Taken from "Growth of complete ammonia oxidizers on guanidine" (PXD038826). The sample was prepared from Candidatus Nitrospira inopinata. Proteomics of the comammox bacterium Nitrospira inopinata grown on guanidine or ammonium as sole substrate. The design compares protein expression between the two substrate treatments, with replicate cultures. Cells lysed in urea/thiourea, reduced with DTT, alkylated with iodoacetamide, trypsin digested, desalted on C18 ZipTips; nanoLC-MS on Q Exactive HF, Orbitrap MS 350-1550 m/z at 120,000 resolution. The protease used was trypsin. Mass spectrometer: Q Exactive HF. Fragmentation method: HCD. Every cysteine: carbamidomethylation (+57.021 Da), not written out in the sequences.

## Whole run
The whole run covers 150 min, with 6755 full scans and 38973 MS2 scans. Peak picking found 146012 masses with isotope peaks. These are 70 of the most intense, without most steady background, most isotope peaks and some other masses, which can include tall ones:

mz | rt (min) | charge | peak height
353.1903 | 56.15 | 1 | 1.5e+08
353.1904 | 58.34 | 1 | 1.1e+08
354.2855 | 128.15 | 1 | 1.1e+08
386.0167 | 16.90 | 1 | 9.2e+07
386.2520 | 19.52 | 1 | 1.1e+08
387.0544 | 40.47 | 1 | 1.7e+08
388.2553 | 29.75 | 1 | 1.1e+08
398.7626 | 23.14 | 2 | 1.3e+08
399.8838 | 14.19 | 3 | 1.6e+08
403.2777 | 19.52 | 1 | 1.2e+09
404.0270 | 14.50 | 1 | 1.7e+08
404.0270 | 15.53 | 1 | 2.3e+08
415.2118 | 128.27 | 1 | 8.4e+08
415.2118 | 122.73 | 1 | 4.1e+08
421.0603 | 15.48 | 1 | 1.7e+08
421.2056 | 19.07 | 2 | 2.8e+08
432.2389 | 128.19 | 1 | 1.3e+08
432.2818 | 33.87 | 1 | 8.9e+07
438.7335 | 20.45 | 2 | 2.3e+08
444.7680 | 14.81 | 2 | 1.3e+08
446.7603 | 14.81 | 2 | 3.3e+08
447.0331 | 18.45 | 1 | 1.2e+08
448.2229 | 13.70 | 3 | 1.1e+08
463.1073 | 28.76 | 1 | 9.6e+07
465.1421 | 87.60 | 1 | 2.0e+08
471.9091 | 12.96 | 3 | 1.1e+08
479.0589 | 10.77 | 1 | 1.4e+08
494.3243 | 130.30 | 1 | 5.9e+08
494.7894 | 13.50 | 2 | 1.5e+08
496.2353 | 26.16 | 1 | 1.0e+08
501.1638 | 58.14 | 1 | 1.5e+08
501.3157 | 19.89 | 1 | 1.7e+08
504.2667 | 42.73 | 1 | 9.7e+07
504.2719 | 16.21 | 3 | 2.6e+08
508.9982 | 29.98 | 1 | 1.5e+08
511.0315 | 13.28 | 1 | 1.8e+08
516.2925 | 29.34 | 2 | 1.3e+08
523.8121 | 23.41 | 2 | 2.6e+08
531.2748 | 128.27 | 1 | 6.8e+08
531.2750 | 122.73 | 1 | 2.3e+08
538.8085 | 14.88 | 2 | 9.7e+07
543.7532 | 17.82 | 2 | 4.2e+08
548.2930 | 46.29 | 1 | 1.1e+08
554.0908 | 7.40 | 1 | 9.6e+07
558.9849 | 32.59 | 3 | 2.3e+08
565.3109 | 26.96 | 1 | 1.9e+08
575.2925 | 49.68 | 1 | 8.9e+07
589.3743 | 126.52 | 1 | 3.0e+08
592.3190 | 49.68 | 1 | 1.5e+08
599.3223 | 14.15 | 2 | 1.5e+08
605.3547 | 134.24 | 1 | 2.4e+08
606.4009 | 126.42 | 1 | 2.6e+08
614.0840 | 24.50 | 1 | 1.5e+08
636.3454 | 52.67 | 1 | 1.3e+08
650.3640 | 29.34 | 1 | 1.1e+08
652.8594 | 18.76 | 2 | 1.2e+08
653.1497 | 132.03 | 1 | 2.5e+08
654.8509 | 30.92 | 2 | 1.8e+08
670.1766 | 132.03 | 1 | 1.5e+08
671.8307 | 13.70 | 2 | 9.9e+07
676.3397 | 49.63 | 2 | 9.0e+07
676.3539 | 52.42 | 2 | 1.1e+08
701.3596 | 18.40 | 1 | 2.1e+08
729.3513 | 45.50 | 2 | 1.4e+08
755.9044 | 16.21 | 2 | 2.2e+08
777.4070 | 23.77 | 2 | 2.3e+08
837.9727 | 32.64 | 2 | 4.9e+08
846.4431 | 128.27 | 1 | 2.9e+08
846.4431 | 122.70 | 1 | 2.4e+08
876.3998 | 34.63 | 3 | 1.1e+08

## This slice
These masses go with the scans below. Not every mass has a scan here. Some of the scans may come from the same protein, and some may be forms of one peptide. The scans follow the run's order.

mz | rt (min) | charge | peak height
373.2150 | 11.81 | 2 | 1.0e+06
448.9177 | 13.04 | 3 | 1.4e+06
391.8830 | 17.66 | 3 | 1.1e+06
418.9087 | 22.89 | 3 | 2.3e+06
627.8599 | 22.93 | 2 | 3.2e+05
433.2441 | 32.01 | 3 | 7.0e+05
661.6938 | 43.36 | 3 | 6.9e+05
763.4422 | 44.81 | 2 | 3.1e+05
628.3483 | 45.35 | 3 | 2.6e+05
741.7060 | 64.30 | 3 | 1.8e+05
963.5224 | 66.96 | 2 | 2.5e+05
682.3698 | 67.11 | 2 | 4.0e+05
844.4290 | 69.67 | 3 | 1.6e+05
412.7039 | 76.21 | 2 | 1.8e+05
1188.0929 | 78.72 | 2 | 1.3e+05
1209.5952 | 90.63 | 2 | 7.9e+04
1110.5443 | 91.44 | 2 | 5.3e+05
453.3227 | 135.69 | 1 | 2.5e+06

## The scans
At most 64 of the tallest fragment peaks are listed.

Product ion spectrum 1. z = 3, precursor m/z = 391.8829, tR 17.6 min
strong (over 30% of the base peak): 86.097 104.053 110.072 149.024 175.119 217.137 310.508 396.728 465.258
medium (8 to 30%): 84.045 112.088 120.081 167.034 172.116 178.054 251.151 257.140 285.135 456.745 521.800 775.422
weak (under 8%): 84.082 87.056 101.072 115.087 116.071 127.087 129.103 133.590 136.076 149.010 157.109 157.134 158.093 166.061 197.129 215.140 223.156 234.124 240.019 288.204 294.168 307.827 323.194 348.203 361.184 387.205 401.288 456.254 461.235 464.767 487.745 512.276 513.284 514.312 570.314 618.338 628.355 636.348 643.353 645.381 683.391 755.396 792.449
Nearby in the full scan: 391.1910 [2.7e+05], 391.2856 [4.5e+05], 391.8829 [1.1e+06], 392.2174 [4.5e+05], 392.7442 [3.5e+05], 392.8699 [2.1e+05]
Annotation: immonium L/I = 86.097; immonium N = 87.056; immonium M = 104.053; immonium H = 110.072; immonium R-NH3 = 112.088; immonium F = 120.081; y1-H2O = 157.109; y1-NH3 = 158.093; y1 = 175.119; a2 = 217.137; int LH-CO = 223.156; int LH = 251.151; int HF-CO = 257.140; int HF = 285.135; y7^3 = 310.508; y5^2 = 323.194; y8^3 = 348.203; y6^2 = 396.728; y7-H2O^2 = 456.254; y7-NH3^2 = 456.745; y7^2 = 465.258; y8-NH3^2 = 513.284; y4-NH3 = 514.312; y8^2 = 521.800; y5-NH3 = 628.355; y5 = 645.381; y6-NH3 = 775.422; y6 = 792.449
Peptide candidates:
1) MLHFNSLRR 0.98

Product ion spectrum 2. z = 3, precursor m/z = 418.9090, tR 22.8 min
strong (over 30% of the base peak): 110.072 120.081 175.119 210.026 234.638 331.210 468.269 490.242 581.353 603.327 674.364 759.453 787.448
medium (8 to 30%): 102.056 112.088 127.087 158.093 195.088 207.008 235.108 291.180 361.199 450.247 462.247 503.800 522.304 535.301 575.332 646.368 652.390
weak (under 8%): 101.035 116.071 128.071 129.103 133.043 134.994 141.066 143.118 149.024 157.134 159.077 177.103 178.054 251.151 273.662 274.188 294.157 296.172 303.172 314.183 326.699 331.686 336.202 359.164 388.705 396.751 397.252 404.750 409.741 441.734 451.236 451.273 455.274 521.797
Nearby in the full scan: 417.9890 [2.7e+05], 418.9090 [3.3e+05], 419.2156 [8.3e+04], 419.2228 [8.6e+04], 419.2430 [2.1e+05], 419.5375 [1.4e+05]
Annotation: immonium E = 102.056; immonium H = 110.072; immonium R-NH3 = 112.088; immonium F = 120.081; y1-NH3 = 158.093; y1 = 175.119; int HG = 195.088; y4^2 = 234.638; int LH = 251.151; y2 = 274.188; y5^2 = 291.180; int HGV = 294.157; y3-NH3 = 314.183; y6^2 = 326.699; y3 = 331.210; b3 = 361.199; a4 = 462.247; y4 = 468.269; b4 = 490.242; a5 = 575.332; y5 = 581.353; b5 = 603.327; a6 = 646.368; y6 = 652.390; b6 = 674.364; a7 = 759.453; b7 = 787.448
Peptide candidates:
1) RGFEIALHGVR 0.99

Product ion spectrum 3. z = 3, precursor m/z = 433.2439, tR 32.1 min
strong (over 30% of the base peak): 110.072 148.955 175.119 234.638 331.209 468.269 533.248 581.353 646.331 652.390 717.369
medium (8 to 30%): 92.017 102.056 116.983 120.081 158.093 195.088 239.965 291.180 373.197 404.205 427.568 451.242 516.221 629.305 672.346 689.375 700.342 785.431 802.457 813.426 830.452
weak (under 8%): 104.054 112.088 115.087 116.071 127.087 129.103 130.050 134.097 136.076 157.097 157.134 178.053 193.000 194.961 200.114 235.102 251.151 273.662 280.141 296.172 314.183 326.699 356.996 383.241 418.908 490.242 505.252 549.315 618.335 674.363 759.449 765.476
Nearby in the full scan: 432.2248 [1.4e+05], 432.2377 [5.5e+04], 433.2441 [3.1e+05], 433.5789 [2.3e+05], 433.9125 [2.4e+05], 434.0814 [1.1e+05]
Relative to scan 2, this peptide measures about 43.00 Da heavier. Shared peaks include scan 2's y1, y3, y4, y4^2, y5, y5^2, y6 and y6^2. Shifted by that mass: scan 2's b3 to 404.205, b4 to 533.248, b5 to 646.331, b6 to 717.369, b7 to 830.452.
Annotation: immonium E = 102.056; immonium H = 110.072; immonium R-NH3 = 112.088; immonium F = 120.081; int GV-CO = 129.103; int GV = 157.097; y1-NH3 = 158.093; y1 = 175.119; int HG = 195.088; b1 = 200.114; y4^2 = 234.638; int LH = 251.151; y5^2 = 291.180; y3-NH3 = 314.183; y6^2 = 326.699; y3 = 331.209; y7^2 = 383.241; b3 = 404.205; precursor-NH3^3 = 427.568; y4-NH3 = 451.242; y4 = 468.269; a4 = 505.252; b4-NH3 = 516.221; b4 = 533.248; y5 = 581.353; a5 = 618.335; b5-NH3 = 629.305; b5 = 646.331; y6 = 652.390; a6 = 689.375; b6-NH3 = 700.342; b6 = 717.369; y7 = 765.476; a7 = 802.457; b7-NH3 = 813.426; b7 = 830.452
Peptide candidates:
1) [Carbamyl]-RGFEIALHGVR 0.80

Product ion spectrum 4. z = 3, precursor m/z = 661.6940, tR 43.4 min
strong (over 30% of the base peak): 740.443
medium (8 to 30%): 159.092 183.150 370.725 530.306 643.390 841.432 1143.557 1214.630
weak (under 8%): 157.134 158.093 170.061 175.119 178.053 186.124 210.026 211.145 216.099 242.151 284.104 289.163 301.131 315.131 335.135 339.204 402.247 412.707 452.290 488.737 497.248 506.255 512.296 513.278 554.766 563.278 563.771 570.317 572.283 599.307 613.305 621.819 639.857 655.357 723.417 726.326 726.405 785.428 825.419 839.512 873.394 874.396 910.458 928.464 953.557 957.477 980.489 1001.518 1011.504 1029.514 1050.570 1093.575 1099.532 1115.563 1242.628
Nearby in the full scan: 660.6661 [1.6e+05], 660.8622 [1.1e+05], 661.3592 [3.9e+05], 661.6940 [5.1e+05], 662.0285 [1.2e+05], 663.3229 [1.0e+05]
Annotation: y1-NH3 = 158.093; immonium W = 159.092; y1 = 175.119; int PI-CO = 183.150; int PI = 211.145; int TN = 216.099; int IQ = 242.151; b2-NH3 = 284.104; y3 = 289.163; b2 = 301.131; int PIQ = 339.204; y7^2 = 370.725; y4 = 402.247; b7-NH3^2 = 412.707; int PIQL = 452.290; b9-H2O^2 = 506.255; y5-NH3 = 513.278; y5 = 530.306; b10-H2O^2 = 563.278; b10-NH3^2 = 563.771; b4 = 570.317; b10^2 = 572.283; b11-NH3^2 = 613.305; b11^2 = 621.819; y6 = 643.390; precursor-H2O^3 = 655.357; y7-NH3 = 723.417; b6 = 726.405; y7 = 740.443; y8 = 839.512; b7 = 841.432; b8-H2O = 910.458; b8 = 928.464; y9 = 953.557; a9 = 1001.518; b9-H2O = 1011.504; b9 = 1029.514; a10 = 1115.563; b10 = 1143.557; a11 = 1214.630; b11 = 1242.628
Peptide candidates:
1) WNLRGVDSTNVPIQLGGR via the M+1 peak 0.99

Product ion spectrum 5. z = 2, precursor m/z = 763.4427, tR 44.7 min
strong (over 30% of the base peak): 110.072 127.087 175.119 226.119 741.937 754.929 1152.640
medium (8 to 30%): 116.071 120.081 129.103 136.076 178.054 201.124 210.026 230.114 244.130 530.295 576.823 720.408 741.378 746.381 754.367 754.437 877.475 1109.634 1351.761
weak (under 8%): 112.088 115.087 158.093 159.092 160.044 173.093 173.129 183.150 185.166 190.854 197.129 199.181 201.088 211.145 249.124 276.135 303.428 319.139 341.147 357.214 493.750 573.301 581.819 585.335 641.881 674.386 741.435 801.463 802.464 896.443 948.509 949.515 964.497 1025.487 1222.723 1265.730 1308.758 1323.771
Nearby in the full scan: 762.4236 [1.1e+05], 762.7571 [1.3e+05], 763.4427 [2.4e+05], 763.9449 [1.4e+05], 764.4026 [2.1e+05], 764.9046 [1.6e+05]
Annotation: immonium R-NH3 = 112.088; y1-NH3 = 158.093; y1 = 175.119; b2-H2O = 226.119; b2 = 244.130; b3 = 357.214; y10-NH3^2 = 576.823; y10^2 = 585.335; y11^2 = 641.881; y6 = 674.386; precursor-H2O^2 = 754.437; precursor-NH3^2 = 754.929; b10 = 1109.634; y10-NH3 = 1152.640; b11 = 1222.723; y11-NH3 = 1265.730; a12 = 1323.771; b12 = 1351.761
Peptide candidates:
1) [Carbamyl]-TVLPLRETGVLER 0.65

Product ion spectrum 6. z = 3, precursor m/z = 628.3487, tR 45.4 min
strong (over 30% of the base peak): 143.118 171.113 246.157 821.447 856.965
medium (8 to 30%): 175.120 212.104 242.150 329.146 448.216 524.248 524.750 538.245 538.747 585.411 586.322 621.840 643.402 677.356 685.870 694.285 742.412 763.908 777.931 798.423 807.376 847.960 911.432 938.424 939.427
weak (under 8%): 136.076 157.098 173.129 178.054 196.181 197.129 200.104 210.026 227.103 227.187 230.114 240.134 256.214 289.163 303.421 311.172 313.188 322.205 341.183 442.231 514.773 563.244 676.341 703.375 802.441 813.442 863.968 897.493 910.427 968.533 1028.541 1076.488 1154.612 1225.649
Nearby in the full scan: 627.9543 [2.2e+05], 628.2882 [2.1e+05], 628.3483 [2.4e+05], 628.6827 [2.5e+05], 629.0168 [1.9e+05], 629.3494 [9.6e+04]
Annotation: a2 = 143.118; int VG = 157.098; b2 = 171.113; y1 = 175.120; int QA = 200.104; int ASA-H2O = 212.104; int ASA = 230.114; b3 = 242.150; b4-H2O = 311.172; int ALQ = 313.188; y5^2 = 322.205; y10^2 = 586.322; y11^2 = 621.840; y5 = 643.402; y12-NH3^2 = 677.356; y12^2 = 685.870; y13^2 = 742.412; y14^2 = 777.931; y7-NH3 = 798.423; y15^2 = 821.447; y16-H2O^2 = 847.960; y16^2 = 856.965; y8-NH3 = 897.493; y9-NH3 = 968.533; y10-NH3 = 1154.612; y11-NH3 = 1225.649
Peptide candidates:
1) AVASALQAWAVGDLAQRR 0.99

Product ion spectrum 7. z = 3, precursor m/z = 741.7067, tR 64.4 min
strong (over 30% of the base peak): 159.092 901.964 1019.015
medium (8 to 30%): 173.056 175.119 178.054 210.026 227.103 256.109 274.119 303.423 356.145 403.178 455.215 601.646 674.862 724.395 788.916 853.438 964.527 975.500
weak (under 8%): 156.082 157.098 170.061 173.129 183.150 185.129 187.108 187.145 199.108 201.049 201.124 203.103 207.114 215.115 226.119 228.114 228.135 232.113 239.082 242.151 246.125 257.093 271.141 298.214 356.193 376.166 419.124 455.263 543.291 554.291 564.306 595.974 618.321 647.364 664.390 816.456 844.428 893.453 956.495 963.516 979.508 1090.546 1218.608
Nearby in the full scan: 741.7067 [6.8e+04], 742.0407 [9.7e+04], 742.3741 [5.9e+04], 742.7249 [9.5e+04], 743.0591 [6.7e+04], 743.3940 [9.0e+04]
Annotation: immonium W = 159.092; y1 = 175.119; int PE-CO = 199.108; int PE = 227.103; int IQ = 242.151; a2 = 246.125; b2-H2O = 256.109; b2 = 274.119; int PEE = 356.145; b3-H2O = 403.178; int PEEV = 455.215; y8^2 = 554.291; y14^3 = 601.646; y9^2 = 618.321; y5-NH3 = 647.364; y5 = 664.390; y10^2 = 674.862; y11^2 = 724.395; y12^2 = 788.916; y13-H2O^2 = 844.428; y13^2 = 853.438; y14-NH3^2 = 893.453; y14^2 = 901.964; y15^2 = 975.500; y7 = 979.508; y16^2 = 1019.015; y8-NH3 = 1090.546; y9-NH3 = 1218.608
Peptide candidates:
1) WSFPEEVIQQWEAYRVR 0.99

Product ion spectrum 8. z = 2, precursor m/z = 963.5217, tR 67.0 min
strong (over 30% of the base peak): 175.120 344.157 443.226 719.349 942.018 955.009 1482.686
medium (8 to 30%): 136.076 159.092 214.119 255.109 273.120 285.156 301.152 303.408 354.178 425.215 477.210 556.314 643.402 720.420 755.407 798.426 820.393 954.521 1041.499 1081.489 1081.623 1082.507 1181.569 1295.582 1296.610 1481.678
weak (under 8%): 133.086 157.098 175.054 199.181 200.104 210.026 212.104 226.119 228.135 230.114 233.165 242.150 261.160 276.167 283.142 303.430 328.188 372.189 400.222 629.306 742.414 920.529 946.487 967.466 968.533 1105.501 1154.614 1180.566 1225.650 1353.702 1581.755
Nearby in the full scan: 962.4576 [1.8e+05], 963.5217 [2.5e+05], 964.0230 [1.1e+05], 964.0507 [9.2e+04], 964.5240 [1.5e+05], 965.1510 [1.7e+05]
Annotation: immonium W = 159.092; y1 = 175.120; int ASA-H2O = 212.104; b2 = 214.119; int AVG = 228.135; int ASA = 230.114; b3 = 285.156; b4-H2O = 354.178; b4 = 372.189; int SALQ = 400.222; b5-H2O = 425.215; b5 = 443.226; b6 = 556.314; y5 = 643.402; y13^2 = 742.414; b8 = 755.407; y7-NH3 = 798.426; precursor-H2O^2 = 954.521; precursor-NH3^2 = 955.009; y9-NH3 = 968.533; y10-NH3 = 1154.614; y11-NH3 = 1225.650; y12-NH3 = 1353.702
Peptide candidates:
1) [Carbamyl]-AVASALQAWAVGDLAQRR 0.40

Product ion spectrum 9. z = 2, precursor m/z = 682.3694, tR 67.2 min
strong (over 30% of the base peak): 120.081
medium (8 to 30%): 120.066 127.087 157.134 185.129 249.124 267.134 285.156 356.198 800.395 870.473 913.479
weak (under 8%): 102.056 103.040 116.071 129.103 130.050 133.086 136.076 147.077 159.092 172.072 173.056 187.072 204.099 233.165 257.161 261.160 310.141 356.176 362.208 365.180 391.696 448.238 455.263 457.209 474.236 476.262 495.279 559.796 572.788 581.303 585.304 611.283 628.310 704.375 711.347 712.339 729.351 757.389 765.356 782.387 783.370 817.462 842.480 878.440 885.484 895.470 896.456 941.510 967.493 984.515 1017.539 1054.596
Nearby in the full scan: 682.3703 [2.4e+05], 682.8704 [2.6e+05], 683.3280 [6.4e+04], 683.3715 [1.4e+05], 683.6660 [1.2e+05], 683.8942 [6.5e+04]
Annotation: y1-H2O = 102.056; y1 = 120.066; immonium F = 120.081; a2 = 157.134; b2 = 185.129; int LF-CO = 233.165; y2-H2O = 249.124; int LF = 261.160; y2 = 267.134; int PPD = 310.141; y6^2 = 362.208; b8-H2O^2 = 448.238; int PPDF = 457.209; y10-H2O^2 = 581.303; int PPDFK[Carbamyl] = 628.310; y7 = 870.473; a8 = 885.484; b8-H2O = 895.470; b8-NH3 = 896.456; b8 = 913.479; b9-NH3 = 967.493; b9 = 984.515
Peptide candidates:
1) LAPPDFK[Carbamyl]TALFT 0.90

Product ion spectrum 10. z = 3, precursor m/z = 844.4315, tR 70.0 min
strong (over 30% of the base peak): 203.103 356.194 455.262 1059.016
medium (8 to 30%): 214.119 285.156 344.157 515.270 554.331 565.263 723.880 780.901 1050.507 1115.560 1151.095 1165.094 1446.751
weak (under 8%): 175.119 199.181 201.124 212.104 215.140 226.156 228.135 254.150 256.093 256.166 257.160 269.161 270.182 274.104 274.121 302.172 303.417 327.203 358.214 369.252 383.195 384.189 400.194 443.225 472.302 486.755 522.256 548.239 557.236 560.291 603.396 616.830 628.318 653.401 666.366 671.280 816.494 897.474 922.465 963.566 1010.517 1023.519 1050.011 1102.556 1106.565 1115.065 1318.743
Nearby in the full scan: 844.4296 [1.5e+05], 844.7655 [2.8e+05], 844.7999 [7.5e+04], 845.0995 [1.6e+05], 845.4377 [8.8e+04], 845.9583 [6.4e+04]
Annotation: y2 = 203.103; int NP = 212.104; int DGT-H2O = 256.093; int DGT = 274.104; y3 = 302.172; b8^2 = 486.755; b4 = 515.270; int PWGTD = 557.236; b9^2 = 560.291; b10^2 = 616.830; b11^2 = 666.366; b12^2 = 723.880; b13^2 = 780.901; b15^2 = 922.465; b18-H2O^2 = 1050.011; b18-NH3^2 = 1050.507; b18^2 = 1059.016; b19^2 = 1115.560; b20^2 = 1165.094; b12 = 1446.751
Peptide candidates:
1) RRSDGTWLFLVDNPWGTDIVPS 0.99

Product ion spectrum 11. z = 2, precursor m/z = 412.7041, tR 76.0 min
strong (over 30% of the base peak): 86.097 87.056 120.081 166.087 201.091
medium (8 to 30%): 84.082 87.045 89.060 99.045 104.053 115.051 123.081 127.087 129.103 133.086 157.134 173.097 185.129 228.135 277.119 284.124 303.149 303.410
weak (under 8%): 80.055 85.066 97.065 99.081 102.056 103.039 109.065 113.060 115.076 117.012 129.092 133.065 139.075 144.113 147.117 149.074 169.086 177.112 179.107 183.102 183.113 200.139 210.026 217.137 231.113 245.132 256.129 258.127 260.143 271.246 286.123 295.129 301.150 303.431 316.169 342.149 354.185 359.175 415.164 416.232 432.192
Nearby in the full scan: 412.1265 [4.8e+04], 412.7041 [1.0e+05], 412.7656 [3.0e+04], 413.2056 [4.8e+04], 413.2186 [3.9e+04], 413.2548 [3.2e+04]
Annotation: no assignments
Peptide candidates: none found

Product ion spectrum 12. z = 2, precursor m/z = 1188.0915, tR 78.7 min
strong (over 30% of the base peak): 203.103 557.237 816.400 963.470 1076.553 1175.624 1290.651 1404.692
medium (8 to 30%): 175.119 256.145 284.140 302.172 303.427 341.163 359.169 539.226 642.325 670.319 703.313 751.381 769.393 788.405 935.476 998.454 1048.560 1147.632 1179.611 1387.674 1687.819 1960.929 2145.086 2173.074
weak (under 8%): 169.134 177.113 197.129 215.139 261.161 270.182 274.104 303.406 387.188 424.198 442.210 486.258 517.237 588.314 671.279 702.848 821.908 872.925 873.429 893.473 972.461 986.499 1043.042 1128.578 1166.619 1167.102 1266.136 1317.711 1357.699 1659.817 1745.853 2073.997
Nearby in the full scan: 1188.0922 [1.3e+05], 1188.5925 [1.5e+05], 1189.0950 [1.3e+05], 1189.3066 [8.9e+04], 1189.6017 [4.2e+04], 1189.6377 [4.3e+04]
Relative to scan 10, this peptide measures about 156.10 Da lighter. The peaks in common include scan 10's y2 and y3. Moved by the same mass, divided by the ion's charge: that scan's b4 to 359.169 (b3 here), b11^2 to 588.314 (b10^2 here), b12 to 1290.651 (b11 here), b13^2 to 702.848 (b12^2 here).
Annotation: int VP-CO = 169.134; int VP = 197.129; y2 = 203.103; int PW-CO = 256.145; int LF = 261.161; int DGT = 274.104; int PW = 284.140; y3 = 302.172; int PWG = 341.163; b3 = 359.169; int GTDI = 387.188; int PWGT = 442.210; b5 = 517.237; int PWGTD = 557.237; b10^2 = 588.314; int PWGTDI = 670.319; b12^2 = 702.848; b6 = 703.313; b13^2 = 751.381; a7 = 788.405; b7 = 816.400; b15^2 = 872.925; b15^2 M+1 = 873.429; a8 = 935.476; b8 = 963.470; b17-NH3^2 = 972.461; a9 = 1048.560; b9 = 1076.553; a10 = 1147.632; b10 = 1175.624; b11 = 1290.651; b12-NH3 = 1387.674; b12 = 1404.692; b14 = 1687.819; b17 = 1960.929; b18 = 2073.997; a19 = 2145.086; b19 = 2173.074
Peptide candidates:
1) RSDGTWLFLVDNPWGTDIVPS 0.99

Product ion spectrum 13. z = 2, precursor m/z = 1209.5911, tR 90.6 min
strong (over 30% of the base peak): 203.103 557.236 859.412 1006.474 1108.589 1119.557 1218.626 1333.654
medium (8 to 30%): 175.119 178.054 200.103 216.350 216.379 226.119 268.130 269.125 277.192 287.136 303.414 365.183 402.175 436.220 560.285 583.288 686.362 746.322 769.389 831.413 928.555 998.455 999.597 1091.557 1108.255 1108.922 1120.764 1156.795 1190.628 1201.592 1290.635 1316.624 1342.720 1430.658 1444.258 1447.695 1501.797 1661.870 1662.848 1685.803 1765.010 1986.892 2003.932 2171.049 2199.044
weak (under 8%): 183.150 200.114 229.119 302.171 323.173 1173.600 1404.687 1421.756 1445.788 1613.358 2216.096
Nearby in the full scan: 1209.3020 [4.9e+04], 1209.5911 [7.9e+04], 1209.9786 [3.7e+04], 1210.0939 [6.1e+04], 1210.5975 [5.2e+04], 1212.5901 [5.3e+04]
Compared with scan 12, this peptide measures about 43.00 Da heavier. Shared peaks include that scan's y2 and y3. Moved by the same mass: that scan's b3 to 402.175, b6 to 746.322, b7 to 859.412, b8 to 1006.474, b9 to 1119.557.
Annotation: b1 = 200.114; y2 = 203.103; int DI = 229.119; y3 = 302.171; b3 = 402.175; int PWGTD = 557.236; b6 = 746.322; a7 = 831.413; b7 = 859.412; b8 = 1006.474; b9 = 1119.557; a10 = 1190.628; b10-NH3 = 1201.592; b10 = 1218.626; b11-NH3 = 1316.624; b11 = 1333.654; b12-NH3 = 1430.658; b12 = 1447.695; b17-NH3 = 1986.892; b17 = 2003.932; b19-NH3 = 2199.044; b19 = 2216.096
Peptide candidates:
1) [Carbamyl]-RSDGTWLFLVDNPWGTDIVPS 0.85

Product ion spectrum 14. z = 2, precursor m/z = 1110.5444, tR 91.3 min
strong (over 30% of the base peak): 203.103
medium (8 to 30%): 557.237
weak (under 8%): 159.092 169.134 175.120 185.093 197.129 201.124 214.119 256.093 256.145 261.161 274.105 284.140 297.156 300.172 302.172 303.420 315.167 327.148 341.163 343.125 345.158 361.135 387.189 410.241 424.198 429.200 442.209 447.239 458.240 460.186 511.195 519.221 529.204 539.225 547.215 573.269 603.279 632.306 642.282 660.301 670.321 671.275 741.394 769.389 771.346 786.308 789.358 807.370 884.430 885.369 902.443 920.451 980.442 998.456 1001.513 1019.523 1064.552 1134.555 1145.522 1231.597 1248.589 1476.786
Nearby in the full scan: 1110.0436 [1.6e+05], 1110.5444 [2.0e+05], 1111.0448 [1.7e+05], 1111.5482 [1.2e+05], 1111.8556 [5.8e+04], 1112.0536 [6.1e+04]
Annotation: immonium W = 159.092; int VP-CO = 169.134; y2-H2O = 185.093; int VP = 197.129; y2 = 203.103; int DGT-H2O = 256.093; int PW-CO = 256.145; int LF = 261.161; int DGT = 274.105; int PW = 284.140; int WL = 300.172; y3 = 302.172; int GTW-H2O = 327.148; int PWG = 341.163; b4-H2O = 343.125; int GTW = 345.158; b4 = 361.135; int GTDI = 387.189; int PWGT = 442.209; int WLF = 447.239; int GTWL = 458.240; int DGTW = 460.186; a5 = 519.221; b5-H2O = 529.204; b5 = 547.215; int PWGTD = 557.237; a6 = 632.306; b6-H2O = 642.282; b6 = 660.301; int PWGTDI = 670.321; b7-H2O = 789.358; b7 = 807.370; b8-H2O = 902.443; b8 = 920.451; b9-H2O = 1001.513; b9 = 1019.523; b10 = 1134.555; b11 = 1248.589
Peptide candidates:
1) SDGTWLFLVDNPWGTDIVPS via the M+1 peak 0.99

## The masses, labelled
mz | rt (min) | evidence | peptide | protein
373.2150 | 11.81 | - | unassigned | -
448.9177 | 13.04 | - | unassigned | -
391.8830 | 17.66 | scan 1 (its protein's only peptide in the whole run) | MLHFNSLRR | atoC (rests on one peptide)
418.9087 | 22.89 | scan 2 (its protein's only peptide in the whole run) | RGFEIALHGVR | Polysaccharide deacetylase (A0A0S4KXY6) (rests on one peptide)
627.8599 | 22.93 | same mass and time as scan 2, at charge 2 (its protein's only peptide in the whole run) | RGFEIALHGVR | Polysaccharide deacetylase (A0A0S4KXY6) (rests on one peptide)
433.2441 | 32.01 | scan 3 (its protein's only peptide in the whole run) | [Carbamyl]-RGFEIALHGVR (uncertain) | Polysaccharide deacetylase (A0A0S4KXY6), if the peptide is right (rests on one peptide)
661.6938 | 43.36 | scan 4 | WNLRGVDSTNVPIQLGGR via the M+1 peak | SnoaL-like domain-containing protein (A0A0S4KQV6)
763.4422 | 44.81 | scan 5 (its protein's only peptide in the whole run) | [Carbamyl]-TVLPLRETGVLER (uncertain) | SnoaL-like domain-containing protein (A0A0S4KTU9), if the peptide is right (rests on one peptide)
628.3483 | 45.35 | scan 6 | AVASALQAWAVGDLAQRR | Putative Proteasome, alpha subunit (A0A0S4KQ80)
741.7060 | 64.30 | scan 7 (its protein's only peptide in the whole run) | WSFPEEVIQQWEAYRVR | Gamma-glutamylcyclotransferase (A0A0S4KTT6) (rests on one peptide)
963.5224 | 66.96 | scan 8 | [Carbamyl]-AVASALQAWAVGDLAQRR (only a guess) | Putative Proteasome, alpha subunit (A0A0S4KQ80), if the peptide is right
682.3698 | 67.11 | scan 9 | LAPPDFK[Carbamyl]TALFT | Putative Proteasome, alpha subunit (A0A0S4KQ80)
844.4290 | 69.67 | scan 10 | RRSDGTWLFLVDNPWGTDIVPS | SnoaL-like domain-containing protein (A0A0S4KQV6)
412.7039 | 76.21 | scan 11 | unassigned | -
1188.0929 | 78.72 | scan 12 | RSDGTWLFLVDNPWGTDIVPS | SnoaL-like domain-containing protein (A0A0S4KQV6)
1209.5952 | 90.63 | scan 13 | [Carbamyl]-RSDGTWLFLVDNPWGTDIVPS | SnoaL-like domain-containing protein (A0A0S4KQV6)
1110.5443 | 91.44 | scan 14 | SDGTWLFLVDNPWGTDIVPS via the M+1 peak | SnoaL-like domain-containing protein (A0A0S4KQV6)
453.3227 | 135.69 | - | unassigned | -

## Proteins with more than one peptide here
- Scans 4, 10, 12, 13 and 14: 4 peptides of SnoaL-like domain-containing protein (NITINOP_1168, A0A0S4KQV6, Candidatus Nitrospira). These scans cover residues 83-100 and 107-128 of its 128 residues.
- Scans 6 and 9: 2 peptides of Putative Proteasome, alpha subunit (NITINOP_1620, A0A0S4KQ80, Candidatus Nitrospira). These scans cover residues 180-197 and 256-267 of its 267 residues. Scan 8 may belong here too.